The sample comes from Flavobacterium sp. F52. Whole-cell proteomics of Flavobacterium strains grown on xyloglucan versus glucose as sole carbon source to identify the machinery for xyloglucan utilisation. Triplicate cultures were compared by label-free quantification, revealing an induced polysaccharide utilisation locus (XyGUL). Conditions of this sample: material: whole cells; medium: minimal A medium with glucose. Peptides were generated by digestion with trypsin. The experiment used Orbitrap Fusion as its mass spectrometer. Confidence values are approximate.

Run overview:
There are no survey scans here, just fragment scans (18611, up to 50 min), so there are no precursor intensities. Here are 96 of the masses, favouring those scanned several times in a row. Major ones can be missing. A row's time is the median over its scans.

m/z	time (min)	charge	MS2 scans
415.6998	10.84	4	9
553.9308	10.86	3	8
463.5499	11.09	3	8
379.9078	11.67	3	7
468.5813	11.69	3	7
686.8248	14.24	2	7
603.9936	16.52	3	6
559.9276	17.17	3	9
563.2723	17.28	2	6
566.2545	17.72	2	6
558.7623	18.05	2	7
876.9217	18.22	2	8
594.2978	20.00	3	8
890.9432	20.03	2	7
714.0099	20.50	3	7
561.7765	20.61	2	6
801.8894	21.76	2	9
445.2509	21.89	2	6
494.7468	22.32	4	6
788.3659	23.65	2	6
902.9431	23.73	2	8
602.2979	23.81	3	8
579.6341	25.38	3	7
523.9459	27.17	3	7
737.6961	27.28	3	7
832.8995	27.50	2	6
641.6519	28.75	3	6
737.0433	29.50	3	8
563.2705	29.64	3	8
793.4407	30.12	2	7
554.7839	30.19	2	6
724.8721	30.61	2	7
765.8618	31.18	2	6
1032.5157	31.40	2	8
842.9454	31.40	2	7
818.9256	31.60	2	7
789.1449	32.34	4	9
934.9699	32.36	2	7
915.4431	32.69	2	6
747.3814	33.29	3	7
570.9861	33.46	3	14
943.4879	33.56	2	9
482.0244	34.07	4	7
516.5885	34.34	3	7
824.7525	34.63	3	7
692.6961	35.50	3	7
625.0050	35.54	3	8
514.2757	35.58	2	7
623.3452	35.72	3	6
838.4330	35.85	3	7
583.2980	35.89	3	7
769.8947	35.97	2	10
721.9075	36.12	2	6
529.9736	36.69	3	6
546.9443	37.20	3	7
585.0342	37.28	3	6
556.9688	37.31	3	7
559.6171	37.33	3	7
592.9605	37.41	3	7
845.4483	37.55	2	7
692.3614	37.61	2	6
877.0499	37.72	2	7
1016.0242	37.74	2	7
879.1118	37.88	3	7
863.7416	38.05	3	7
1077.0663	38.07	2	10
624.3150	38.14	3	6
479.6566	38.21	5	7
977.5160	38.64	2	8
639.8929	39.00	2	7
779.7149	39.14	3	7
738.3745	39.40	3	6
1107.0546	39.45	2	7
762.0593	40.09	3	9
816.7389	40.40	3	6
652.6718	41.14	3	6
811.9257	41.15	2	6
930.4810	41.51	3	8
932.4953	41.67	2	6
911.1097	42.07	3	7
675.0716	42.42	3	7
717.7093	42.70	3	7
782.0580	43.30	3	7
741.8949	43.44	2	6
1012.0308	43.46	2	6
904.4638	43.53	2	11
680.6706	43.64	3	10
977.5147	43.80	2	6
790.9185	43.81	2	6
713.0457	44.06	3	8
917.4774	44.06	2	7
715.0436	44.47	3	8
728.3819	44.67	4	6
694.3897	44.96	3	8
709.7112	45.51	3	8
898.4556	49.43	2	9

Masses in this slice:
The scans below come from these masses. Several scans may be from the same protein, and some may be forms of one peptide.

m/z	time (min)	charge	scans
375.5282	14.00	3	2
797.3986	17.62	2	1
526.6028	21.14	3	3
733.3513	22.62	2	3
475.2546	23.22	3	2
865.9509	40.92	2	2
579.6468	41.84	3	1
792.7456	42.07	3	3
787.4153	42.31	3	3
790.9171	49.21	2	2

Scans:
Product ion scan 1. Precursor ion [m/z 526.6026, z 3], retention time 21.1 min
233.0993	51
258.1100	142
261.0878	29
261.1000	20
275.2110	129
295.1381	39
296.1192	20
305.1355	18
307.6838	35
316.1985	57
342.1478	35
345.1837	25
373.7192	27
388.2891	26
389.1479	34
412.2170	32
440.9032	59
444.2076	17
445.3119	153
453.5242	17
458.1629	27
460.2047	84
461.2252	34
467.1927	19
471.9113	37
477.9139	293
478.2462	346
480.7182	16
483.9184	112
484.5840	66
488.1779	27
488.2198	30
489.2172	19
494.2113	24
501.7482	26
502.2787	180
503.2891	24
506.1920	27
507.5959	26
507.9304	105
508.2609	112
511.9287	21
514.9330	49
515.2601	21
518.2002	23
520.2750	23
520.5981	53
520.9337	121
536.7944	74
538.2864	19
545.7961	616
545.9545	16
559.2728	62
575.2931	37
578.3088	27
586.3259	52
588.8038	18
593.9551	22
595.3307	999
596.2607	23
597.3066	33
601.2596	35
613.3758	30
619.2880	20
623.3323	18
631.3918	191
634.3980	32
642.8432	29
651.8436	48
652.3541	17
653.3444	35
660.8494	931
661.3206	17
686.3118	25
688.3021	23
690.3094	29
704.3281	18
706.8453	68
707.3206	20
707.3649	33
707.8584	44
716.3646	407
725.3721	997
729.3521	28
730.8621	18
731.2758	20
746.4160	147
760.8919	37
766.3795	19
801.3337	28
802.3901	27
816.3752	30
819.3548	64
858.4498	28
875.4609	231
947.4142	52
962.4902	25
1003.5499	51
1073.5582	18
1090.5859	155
Fragment assignments: 275.2110 = y2 | 388.2891 = y3 | 445.3119 = y4 | 631.3918 = y5 | 316.1985 = y5++ | 746.4160 = y6 | 875.4609 = y7 | 1003.5499 = y8 | 502.2787 = y8++ | 1090.5859 = y9 | 545.7961 = y9++ | 595.3307 = y10++ | 660.8494 = y11++ | 440.9032 = y11+++ | 725.3721 = y12++ | 483.9184 = y12+++ | 760.8919 = y13++ | 507.5959 = y13+++ | 258.1100 = b3 | 389.1479 = b4 | 488.2198 = b5 | 947.4142 = b9 | 307.6838 = y5-NH3++ | 1073.5582 = y9-NH3 | 536.7944 = y9-H2O++ | 586.3259 = y10-H2O++ | 651.8436 = y11-H2O++ | 686.3118 = b7-NH3 | 520.5981 = precursor-H2O+++ | 520.9337 = precursor-NH3+++ | 261.0878 = internal EM | 460.2047 = internal SKED | 488.1779 = internal EDWG
Candidate: GAEMVSKEDWGLKK
Est. probability: 0.99
Not ruled out: n/a
From: Small ribosomal subunit protein bS6 (rpsF, A0A444VSC3, Flavobacterium anhuiense)

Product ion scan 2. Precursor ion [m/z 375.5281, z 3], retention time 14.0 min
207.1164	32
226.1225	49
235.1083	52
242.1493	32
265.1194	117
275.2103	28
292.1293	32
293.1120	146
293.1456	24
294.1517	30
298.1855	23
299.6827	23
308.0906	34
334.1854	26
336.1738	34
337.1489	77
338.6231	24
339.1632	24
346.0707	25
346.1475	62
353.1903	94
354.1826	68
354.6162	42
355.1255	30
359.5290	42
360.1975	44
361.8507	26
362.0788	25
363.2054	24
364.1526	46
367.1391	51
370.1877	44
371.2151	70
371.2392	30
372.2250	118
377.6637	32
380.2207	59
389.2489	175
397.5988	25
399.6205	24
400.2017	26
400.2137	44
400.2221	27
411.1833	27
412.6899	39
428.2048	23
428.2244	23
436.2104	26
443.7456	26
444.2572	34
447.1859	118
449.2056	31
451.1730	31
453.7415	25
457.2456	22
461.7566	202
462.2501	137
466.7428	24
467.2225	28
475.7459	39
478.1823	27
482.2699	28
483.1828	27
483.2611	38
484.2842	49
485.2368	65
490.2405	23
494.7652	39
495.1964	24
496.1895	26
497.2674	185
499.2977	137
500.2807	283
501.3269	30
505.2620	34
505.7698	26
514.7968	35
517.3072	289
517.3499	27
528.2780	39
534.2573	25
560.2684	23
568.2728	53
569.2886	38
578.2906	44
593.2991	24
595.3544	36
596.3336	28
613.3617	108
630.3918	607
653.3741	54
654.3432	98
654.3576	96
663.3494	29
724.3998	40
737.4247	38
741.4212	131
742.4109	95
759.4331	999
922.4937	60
Fragment assignments: 275.2103 = y2 | 389.2489 = y3 | 517.3072 = y4 | 630.3918 = y5 | 759.4331 = y6 | 380.2207 = y6++ | 922.4937 = y7 | 461.7566 = y7++ | 497.2674 = y8++ | 495.1964 = b4 | 371.2392 = y3-H2O | 372.2250 = y3-NH3 | 499.2977 = y4-H2O | 500.2807 = y4-NH3 | 613.3617 = y5-NH3 | 741.4212 = y6-H2O | 742.4109 = y6-NH3 | 371.2151 = y6-H2O++ | 235.1083 = internal AY | 242.1493 = internal IQ | 265.1194 = internal YE-CO | 293.1120 = internal YE | 484.2842 = internal IQNK | 485.2368 = internal EIQN | 534.2573 = internal YEIQ
Candidate: MAYEIQNKK
Est. probability: 0.99
Not ruled out: n/a
From: Small ribosomal subunit protein bS6 (rpsF, A0A444VSC3, Flavobacterium anhuiense)

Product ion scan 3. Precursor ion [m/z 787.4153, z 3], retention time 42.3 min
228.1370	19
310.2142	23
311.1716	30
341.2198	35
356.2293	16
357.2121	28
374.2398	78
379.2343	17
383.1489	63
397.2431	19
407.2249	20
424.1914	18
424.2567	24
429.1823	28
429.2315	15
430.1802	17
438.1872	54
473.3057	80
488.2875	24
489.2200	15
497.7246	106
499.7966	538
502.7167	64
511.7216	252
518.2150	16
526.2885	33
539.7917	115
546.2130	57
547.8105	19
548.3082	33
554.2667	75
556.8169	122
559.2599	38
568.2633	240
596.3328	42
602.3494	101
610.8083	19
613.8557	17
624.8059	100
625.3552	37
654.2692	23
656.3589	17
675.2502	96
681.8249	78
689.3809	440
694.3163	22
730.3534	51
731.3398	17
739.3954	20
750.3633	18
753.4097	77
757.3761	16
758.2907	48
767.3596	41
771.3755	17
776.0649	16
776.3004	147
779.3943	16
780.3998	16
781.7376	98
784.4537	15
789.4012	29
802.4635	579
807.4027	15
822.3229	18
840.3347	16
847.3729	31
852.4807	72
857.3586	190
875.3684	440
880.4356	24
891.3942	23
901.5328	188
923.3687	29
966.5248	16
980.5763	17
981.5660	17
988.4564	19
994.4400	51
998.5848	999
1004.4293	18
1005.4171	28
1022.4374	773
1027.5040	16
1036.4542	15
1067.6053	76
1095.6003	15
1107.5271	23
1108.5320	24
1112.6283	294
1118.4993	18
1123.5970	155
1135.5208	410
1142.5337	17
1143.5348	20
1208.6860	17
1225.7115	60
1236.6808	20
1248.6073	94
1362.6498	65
Fragment assignments: 374.2398 = y3 | 473.3057 = y4 | 602.3494 = y5 | 689.3809 = y6 | 802.4635 = y7 | 901.5328 = y8 | 998.5848 = y9 | 499.7966 = y9++ | 1112.6283 = y10 | 556.8169 = y10++ | 1225.7115 = y11 | 383.1489 = b3 | 546.2130 = b4 | 675.2502 = b5 | 776.3004 = b6 | 875.3684 = b7 | 438.1872 = b7++ | 1022.4374 = b8 | 511.7216 = b8++ | 1135.5208 = b9 | 568.2633 = b9++ | 1248.6073 = b10 | 624.8059 = b10++ | 1362.6498 = b11 | 681.8249 = b11++ | 730.3534 = b12++ | 356.2293 = y3-H2O | 357.2121 = y3-NH3 | 784.4537 = y7-H2O | 980.5763 = y9-H2O | 981.5660 = y9-NH3 | 1095.6003 = y10-NH3 | 547.8105 = y10-H2O++ | 548.3082 = y10-NH3++ | 1208.6860 = y11-NH3 | 758.2907 = b6-H2O | 857.3586 = b7-H2O | 429.1823 = b7-H2O++ | 1004.4293 = b8-H2O | 1005.4171 = b8-NH3 | 502.7167 = b8-H2O++ | 1118.4993 = b9-NH3 | 559.2599 = b9-H2O++ | 771.3755 = b13-NH3++ | 518.2150 = a4 | 847.3729 = a7 | 994.4400 = a8 | 1107.5271 = a9 | 781.7376 = precursor-NH3+++ | 310.2142 = internal PVL | 311.1716 = internal NPV | 341.2198 = internal ILN | 397.2431 = internal PVLS | 424.2567 = internal LNPV | 429.2315 = internal VLSE | 488.2875 = internal FILN | 526.2885 = internal PVLSE | 625.3552 = internal PVLSEV | 1108.5320 = a9 M+1
Candidate: MNHYETVFILNPVLSEVQVK
Est. probability: 0.99
Not ruled out: n/a
From: Small ribosomal subunit protein bS6 (rpsF, A0A444VSC3, Flavobacterium anhuiense)

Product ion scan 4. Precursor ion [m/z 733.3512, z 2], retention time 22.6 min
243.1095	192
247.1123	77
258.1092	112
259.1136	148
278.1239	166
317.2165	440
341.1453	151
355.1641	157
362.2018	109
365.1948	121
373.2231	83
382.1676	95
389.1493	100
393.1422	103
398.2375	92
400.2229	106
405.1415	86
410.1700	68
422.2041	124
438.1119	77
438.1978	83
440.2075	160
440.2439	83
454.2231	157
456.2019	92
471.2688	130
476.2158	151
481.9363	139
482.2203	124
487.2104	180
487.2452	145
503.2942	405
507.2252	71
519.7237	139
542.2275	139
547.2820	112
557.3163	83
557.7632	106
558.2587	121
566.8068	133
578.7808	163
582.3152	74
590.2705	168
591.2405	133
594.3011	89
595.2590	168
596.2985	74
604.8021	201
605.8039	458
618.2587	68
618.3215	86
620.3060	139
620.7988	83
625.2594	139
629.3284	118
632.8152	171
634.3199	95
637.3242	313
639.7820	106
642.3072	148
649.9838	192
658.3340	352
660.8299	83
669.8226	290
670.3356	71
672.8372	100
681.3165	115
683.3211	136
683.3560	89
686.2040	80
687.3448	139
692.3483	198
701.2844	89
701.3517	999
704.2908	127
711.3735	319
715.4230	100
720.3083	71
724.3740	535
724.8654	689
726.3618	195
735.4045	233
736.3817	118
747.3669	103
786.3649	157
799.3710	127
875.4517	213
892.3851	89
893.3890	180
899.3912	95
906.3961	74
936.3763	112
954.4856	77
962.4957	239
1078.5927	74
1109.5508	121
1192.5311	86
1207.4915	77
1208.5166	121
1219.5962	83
Fragment assignments: 317.2165 = y3 | 503.2942 = y4 | 618.3215 = y5 | 747.3669 = y6 | 875.4517 = y7 | 962.4957 = y8 | 604.8021 = y10++ | 258.1092 = b3 | 405.1415 = b4 | 591.2405 = b6 | 341.1453 = b4-CH4SO | 701.3517 = precursor-CH4SO++
Candidate: GAEM(+15.99)VSKEDWGLK
Est. probability: 0.90
Not ruled out: n/a
From: Small ribosomal subunit protein bS6 (rpsF, A0A444VSC3, Flavobacterium anhuiense)

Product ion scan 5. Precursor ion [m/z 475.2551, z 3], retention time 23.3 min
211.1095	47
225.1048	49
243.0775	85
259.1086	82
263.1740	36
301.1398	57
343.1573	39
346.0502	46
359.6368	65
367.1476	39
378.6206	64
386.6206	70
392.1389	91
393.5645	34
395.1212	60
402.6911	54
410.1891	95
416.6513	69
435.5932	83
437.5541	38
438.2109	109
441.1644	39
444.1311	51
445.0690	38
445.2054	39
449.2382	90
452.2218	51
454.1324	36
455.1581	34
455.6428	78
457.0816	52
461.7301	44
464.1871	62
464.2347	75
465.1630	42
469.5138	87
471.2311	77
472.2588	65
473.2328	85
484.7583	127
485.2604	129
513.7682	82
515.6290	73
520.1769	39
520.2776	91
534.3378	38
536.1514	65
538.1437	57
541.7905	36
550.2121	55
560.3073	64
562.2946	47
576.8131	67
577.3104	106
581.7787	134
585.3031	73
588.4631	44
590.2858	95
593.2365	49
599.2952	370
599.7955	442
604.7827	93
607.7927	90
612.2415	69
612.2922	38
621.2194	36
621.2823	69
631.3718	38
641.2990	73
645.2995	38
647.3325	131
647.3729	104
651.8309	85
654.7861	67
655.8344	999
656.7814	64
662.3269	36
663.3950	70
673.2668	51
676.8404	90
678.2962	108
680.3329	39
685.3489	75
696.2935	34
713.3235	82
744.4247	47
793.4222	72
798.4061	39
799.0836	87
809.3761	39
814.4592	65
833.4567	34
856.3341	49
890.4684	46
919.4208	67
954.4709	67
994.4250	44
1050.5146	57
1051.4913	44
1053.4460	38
Fragment assignments: 744.4247 = y6 | 484.7583 = y8++ | 599.2952 = y10++ | 655.8344 = y11++ | 680.3329 = b6 | 793.4222 = b7 | 461.7301 = b8++ | 1050.5146 = b9 | 590.2858 = y10-H2O++ | 647.3325 = y11-NH3++ | 662.3269 = b6-H2O | 343.1573 = internal LDN | 452.2218 = internal NHSL | 485.2604 = y8++ M+1 | 599.7955 = y10++ M+1
Candidate: ILDNHSLEQLNK
Est. probability: 0.99
Not ruled out: n/a
From: DinB superfamily protein (BB050_01822, A0AAC9D1F6, Flavobacterium anhuiense)

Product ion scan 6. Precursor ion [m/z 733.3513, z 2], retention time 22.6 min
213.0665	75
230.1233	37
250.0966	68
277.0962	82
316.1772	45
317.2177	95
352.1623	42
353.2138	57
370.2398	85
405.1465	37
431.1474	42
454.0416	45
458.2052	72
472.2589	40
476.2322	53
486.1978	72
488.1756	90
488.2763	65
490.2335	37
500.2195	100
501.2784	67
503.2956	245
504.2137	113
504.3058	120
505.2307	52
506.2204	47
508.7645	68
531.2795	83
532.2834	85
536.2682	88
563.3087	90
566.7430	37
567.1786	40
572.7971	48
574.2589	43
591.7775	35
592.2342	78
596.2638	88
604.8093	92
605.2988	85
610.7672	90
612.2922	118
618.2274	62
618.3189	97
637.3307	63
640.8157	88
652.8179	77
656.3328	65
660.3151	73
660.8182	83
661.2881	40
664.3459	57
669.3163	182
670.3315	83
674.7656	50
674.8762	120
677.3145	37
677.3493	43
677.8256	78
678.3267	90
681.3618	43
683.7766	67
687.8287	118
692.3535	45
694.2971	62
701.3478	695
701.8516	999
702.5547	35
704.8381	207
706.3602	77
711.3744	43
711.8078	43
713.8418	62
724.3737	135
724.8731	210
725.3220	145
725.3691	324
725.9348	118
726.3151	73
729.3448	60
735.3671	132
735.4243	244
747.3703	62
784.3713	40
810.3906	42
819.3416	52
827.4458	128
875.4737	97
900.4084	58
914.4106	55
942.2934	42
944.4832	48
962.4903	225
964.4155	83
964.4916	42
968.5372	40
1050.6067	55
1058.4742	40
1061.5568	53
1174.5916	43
The same precursor as scan 4 and at about the same time. Recurring here: scan 4's b4, y3, y4, y5, y6, y8 and y10++.
Fragment assignments: 317.2177 = y3 | 503.2956 = y4 | 618.3189 = y5 | 747.3703 = y6 | 875.4737 = y7 | 962.4903 = y8 | 1061.5568 = y9 | 531.2795 = y9++ | 604.8093 = y10++ | 669.3163 = y11++ | 704.8381 = y12++ | 405.1465 = b4 | 504.2137 = b5 | 729.3448 = y6-H2O | 944.4832 = y8-H2O | 572.7971 = y10-CH4SO++ | 660.3151 = y11-H2O++ | 660.8182 = y11-NH3++ | 486.1978 = b5-H2O | 566.7430 = b10-NH3++ | 701.3478 = precursor-CH4SO++ | 488.1756 = internal EDWG | 701.8516 = precursor-CH4SO++ M+1
Candidate: GAEM(+15.99)VSKEDWGLK
Est. probability: 0.99
Not ruled out: n/a
From: Small ribosomal subunit protein bS6 (rpsF, A0A444VSC3, Flavobacterium anhuiense)

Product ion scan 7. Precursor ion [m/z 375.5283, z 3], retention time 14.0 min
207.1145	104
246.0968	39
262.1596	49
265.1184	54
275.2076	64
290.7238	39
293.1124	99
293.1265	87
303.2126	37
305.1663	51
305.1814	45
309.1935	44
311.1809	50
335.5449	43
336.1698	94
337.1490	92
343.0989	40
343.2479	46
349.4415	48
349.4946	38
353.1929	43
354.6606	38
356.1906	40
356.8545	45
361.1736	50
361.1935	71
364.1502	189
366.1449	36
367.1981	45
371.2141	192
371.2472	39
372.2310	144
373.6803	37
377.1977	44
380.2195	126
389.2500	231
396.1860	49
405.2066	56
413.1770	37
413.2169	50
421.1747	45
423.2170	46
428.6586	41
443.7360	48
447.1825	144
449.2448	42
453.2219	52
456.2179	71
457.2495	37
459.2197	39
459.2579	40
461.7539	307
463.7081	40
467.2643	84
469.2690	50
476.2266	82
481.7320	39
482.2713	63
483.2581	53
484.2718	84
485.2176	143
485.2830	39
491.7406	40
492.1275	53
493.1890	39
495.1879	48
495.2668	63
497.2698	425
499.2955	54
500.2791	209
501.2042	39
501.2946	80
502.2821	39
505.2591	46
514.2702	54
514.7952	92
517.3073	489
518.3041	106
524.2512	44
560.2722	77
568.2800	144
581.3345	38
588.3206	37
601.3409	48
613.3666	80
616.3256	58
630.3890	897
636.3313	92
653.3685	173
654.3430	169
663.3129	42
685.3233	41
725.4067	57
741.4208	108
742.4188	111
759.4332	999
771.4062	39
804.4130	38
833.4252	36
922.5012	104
The same precursor as scan 2 and at about the same time. Recurring here: scan 2's y3, y4, y5, y6, y6++, y7, y7++ and y8++.
Fragment assignments: 275.2076 = y2 | 389.2500 = y3 | 517.3073 = y4 | 630.3890 = y5 | 759.4332 = y6 | 380.2195 = y6++ | 922.5012 = y7 | 461.7539 = y7++ | 497.2698 = y8++ | 366.1449 = b3 | 495.1879 = b4 | 499.2955 = y4-H2O | 500.2791 = y4-NH3 | 613.3666 = y5-NH3 | 741.4208 = y6-H2O | 371.2141 = y6-H2O++ | 265.1184 = internal YE-CO | 293.1124 = internal YE | 356.1906 = internal IQN | 364.1502 = internal AYE
Candidate: MAYEIQNKK
Est. probability: 0.99
Not ruled out: n/a
From: Small ribosomal subunit protein bS6 (rpsF, A0A444VSC3, Flavobacterium anhuiense)

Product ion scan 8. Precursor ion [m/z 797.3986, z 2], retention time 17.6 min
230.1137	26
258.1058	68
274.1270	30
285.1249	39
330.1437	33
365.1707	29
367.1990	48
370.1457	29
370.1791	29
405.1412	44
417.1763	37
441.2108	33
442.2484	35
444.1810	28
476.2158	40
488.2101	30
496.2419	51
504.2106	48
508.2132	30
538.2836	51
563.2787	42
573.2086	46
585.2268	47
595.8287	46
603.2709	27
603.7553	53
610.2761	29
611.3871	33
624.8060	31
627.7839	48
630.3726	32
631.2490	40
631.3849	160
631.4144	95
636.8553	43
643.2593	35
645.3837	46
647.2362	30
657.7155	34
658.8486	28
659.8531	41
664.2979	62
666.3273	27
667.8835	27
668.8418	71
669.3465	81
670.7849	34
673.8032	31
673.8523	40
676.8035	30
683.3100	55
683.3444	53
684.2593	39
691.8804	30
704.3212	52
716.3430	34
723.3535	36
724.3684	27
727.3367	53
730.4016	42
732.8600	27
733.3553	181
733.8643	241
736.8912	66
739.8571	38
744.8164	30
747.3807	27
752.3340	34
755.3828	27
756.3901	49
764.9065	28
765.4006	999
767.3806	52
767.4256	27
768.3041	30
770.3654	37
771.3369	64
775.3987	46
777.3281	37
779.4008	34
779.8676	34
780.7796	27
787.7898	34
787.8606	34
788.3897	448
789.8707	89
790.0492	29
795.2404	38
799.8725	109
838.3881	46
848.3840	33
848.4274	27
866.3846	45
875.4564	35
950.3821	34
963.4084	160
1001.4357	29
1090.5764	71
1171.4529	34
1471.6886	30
Compared with scan 1, this peptide measures about 16.00 Da heavier. The peaks in common include scan 1's b3, y5, y7 and y9. Moved by the same mass, divided by the ion's charge: that scan's b4 to 405.1412, b5 to 504.2106, b9 to 963.4084, y11++ to 668.8418, y12++ to 733.3553.
Fragment assignments: 631.3849 = y5 | 875.4564 = y7 | 1090.5764 = y9 | 668.8418 = y11++ | 733.3553 = y12++ | 258.1058 = b3 | 405.1412 = b4 | 504.2106 = b5 | 848.3840 = b8 | 963.4084 = b9 | 603.7553 = b11++ | 659.8531 = y11-H2O++ | 724.3684 = y12-H2O++ | 230.1137 = a3 | 476.2158 = a5 | 765.4006 = precursor-CH4SO++ | 788.3897 = precursor-H2O++ | 669.3465 = y11++ M+1
Candidate: GAEM(+15.99)VSKEDWGLKK
Est. probability: 0.99
Not ruled out: n/a
From: Small ribosomal subunit protein bS6 (rpsF, A0A444VSC3, Flavobacterium anhuiense)

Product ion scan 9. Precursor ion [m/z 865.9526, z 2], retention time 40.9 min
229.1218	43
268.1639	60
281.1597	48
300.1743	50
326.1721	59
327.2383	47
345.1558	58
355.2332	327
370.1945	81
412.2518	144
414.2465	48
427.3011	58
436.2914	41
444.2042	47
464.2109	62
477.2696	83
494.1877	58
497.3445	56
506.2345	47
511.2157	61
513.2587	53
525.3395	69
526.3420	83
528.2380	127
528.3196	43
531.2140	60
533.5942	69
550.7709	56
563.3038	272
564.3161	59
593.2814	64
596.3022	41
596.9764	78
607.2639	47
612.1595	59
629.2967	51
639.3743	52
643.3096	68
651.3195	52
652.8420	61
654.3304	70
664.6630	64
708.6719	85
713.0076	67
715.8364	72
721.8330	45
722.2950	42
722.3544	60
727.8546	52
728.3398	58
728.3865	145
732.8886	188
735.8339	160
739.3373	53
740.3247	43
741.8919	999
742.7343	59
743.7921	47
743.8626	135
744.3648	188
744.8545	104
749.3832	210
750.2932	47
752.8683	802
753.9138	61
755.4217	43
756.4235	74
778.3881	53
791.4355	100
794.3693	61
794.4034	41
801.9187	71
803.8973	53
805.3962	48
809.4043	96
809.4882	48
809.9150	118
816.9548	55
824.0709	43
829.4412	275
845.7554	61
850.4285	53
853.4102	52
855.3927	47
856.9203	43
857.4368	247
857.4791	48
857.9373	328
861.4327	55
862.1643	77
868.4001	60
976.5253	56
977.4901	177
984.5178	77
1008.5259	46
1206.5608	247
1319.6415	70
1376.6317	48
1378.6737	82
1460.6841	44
Fragment assignments: 563.3038 = y5 | 749.3832 = y6 | 977.4901 = y8 | 1206.5608 = y10 | 1319.6415 = y11 | 752.8683 = y13++ | 809.4043 = y14++ | 355.2332 = b3 | 412.2518 = b4 | 525.3395 = b5 | 639.3743 = b6 | 651.3195 = y11-H2O++ | 743.8626 = y13-H2O++ | 744.3648 = y13-NH3++ | 327.2383 = a3 | 497.3445 = a5 | 857.4368 = precursor-NH3++ | 857.9373 = precursor-NH3++ M+1
Candidate: LLQGLNDIDWSESIK
Est. probability: 0.99
Not ruled out: n/a

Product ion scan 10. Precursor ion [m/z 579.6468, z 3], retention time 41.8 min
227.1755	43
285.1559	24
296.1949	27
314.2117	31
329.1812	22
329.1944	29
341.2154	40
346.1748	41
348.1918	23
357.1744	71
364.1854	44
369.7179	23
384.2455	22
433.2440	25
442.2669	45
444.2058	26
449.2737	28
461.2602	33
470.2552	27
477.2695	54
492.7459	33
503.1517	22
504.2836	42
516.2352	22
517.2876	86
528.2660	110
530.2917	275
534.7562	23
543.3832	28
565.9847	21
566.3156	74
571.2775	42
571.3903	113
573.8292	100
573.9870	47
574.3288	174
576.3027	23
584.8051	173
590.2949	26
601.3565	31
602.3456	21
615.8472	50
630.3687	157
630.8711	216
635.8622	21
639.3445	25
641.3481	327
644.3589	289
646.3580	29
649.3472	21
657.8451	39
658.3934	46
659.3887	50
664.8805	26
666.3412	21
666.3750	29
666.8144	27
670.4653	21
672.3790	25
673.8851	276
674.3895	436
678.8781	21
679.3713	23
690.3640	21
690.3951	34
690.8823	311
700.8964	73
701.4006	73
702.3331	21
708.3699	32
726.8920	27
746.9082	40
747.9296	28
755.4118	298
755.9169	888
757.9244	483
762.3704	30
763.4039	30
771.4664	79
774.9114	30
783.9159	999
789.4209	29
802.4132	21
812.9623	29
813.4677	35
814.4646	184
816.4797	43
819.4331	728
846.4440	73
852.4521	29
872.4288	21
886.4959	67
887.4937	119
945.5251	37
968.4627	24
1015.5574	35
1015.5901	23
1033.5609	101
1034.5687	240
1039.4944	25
Fragment assignments: 708.3699 = y5 | 492.7459 = y7++ | 528.2660 = y8++ | 584.8051 = y9++ | 641.3481 = y10++ | 690.8823 = y11++ | 755.4118 = y12++ | 783.9159 = y13++ | 819.4331 = y14++ | 357.1744 = b4 | 461.2602 = y3-NH3 | 590.2949 = y4-NH3 | 690.3640 = y5-H2O | 346.1748 = y5-NH3++ | 576.3027 = y9-NH3++ | 774.9114 = y13-H2O++ | 329.1812 = a4
Candidate: VAGEVLLAFETEFRR
Est. probability: 0.50
Not ruled out: VAGEVLIAFETEFRR, 0.50
From: Small ribosomal subunit protein bS6 (rpsF, A0A444VSC3, Flavobacterium anhuiense)

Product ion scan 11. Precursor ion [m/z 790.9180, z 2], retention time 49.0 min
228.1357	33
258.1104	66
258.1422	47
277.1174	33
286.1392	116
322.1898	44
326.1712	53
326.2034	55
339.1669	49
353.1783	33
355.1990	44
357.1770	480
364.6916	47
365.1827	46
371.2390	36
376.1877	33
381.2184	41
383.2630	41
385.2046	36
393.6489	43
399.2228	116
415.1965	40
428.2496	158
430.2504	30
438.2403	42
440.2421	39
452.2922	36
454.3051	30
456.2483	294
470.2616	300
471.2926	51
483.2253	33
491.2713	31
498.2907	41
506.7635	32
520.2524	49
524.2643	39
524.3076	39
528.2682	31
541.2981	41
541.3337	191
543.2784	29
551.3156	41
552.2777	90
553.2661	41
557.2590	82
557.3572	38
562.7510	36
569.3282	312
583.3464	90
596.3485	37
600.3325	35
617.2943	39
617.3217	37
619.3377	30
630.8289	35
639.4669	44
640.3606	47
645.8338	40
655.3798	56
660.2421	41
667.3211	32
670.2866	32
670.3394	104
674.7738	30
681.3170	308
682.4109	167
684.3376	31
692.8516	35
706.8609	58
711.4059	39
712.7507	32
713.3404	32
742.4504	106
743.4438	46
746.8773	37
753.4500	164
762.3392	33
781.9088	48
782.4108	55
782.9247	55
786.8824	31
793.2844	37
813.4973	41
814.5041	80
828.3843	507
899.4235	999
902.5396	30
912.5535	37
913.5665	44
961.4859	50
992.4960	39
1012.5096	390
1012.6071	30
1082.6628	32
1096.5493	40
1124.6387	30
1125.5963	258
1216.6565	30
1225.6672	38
Fragment assignments: 322.1898 = y2 | 552.2777 = y4 | 681.3170 = y5 | 828.3843 = y6 | 899.4235 = y7 | 1012.5096 = y8 | 506.7635 = y8++ | 1125.5963 = y9 | 228.1357 = b3 | 357.1770 = b4 | 456.2483 = b5 | 569.3282 = b6 | 682.4109 = b7 | 753.4500 = b8 | 339.1669 = b4-H2O | 438.2403 = b5-H2O | 551.3156 = b6-H2O | 428.2496 = a5 | 541.3337 = a6 | 781.9088 = precursor-H2O++ | 782.4108 = precursor-NH3++ | 258.1104 = internal AGE | 277.1174 = internal FE | 286.1392 = internal GEV | 399.2228 = internal GEVL
Candidate: VAGEVLLAFETEFR
Est. probability: 0.50
Not ruled out: VAGEVLIAFETEFR, 0.50
From: Small ribosomal subunit protein bS6 (rpsF, A0A444VSC3, Flavobacterium anhuiense)

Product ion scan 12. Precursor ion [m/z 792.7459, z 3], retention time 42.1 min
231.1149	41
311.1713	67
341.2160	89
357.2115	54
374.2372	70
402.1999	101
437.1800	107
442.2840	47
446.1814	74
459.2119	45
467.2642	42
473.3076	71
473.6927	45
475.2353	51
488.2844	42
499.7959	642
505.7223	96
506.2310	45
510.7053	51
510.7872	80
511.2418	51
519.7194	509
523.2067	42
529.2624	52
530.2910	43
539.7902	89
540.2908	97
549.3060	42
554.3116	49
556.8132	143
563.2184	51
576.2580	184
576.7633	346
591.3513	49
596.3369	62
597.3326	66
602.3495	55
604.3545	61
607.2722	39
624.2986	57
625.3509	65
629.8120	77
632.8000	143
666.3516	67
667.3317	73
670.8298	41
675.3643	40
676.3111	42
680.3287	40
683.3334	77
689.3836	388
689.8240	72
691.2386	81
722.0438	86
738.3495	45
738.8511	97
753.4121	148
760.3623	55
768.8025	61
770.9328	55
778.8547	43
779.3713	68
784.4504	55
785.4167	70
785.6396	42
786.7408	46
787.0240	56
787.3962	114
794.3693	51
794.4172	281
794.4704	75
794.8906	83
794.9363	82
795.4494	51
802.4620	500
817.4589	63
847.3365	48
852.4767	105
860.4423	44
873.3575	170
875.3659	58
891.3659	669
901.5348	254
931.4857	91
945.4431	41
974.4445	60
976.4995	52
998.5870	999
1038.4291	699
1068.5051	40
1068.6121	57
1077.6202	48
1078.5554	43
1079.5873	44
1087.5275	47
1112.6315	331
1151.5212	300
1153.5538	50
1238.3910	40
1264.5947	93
Against scan 3, the neutral mass is about 15.99 Da heavier. Shared peaks include that scan's y5, y6, y7, y8, y9, y9++, y10 and y10++. Moved by the same mass, divided by the ion's charge: that scan's b5 to 691.2386, b7 to 891.3659, b7++ to 446.1814, b8 to 1038.4291, b8++ to 519.7194.
Fragment assignments: 374.2372 = y3 | 473.3076 = y4 | 602.3495 = y5 | 689.3836 = y6 | 802.4620 = y7 | 901.5348 = y8 | 998.5870 = y9 | 499.7959 = y9++ | 1112.6315 = y10 | 556.8132 = y10++ | 691.2386 = b5 | 891.3659 = b7 | 446.1814 = b7++ | 1038.4291 = b8 | 519.7194 = b8++ | 1151.5212 = b9 | 576.2580 = b9++ | 1264.5947 = b10 | 632.8000 = b10++ | 689.8240 = b11++ | 738.3495 = b12++ | 357.2115 = y3-NH3 | 784.4504 = y7-H2O | 604.3545 = y11-H2O++ | 873.3575 = b7-H2O | 437.1800 = b7-H2O++ | 624.2986 = b10-NH3++ | 779.3713 = b13-NH3++ | 786.7408 = precursor-H2O+++ | 311.1713 = internal NPV | 341.2160 = internal ILN | 488.2844 = internal FILN | 625.3509 = internal PVLSEV
Candidate: M(+15.99)NHYETVFILNPVLSEVQVK
Est. probability: 0.99
Not ruled out: n/a
From: Small ribosomal subunit protein bS6 (rpsF, A0A444VSC3, Flavobacterium anhuiense)

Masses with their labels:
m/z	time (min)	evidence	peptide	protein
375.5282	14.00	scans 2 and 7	MAYEIQNKK	rpsF
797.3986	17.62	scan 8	GAEM(+15.99)VSKEDWGLKK	rpsF
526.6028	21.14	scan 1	GAEMVSKEDWGLKK	rpsF
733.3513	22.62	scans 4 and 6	GAEM(+15.99)VSKEDWGLK	rpsF
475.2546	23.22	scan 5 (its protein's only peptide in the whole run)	ILDNHSLEQLNK	DinB superfamily protein (A0AAC9D1F6) (rests on one peptide)
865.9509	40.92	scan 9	LLQGLNDIDWSESIK	-
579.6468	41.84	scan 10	VAGEVLLAFETEFRR (I or L uncertain)	rpsF
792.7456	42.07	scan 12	M(+15.99)NHYETVFILNPVLSEVQVK	rpsF
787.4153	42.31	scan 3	MNHYETVFILNPVLSEVQVK	rpsF
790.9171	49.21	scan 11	VAGEVLLAFETEFR (I or L uncertain)	rpsF

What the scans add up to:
- Scans 1, 2, 3, 4, 6, 7, 8, 10, 11 and 12: 6 peptides of Small ribosomal subunit protein bS6 (rpsF, A0A444VSC3, Flavobacterium anhuiense). These scans cover residues 1-20, 34-56 and 67-81 of its 113 residues.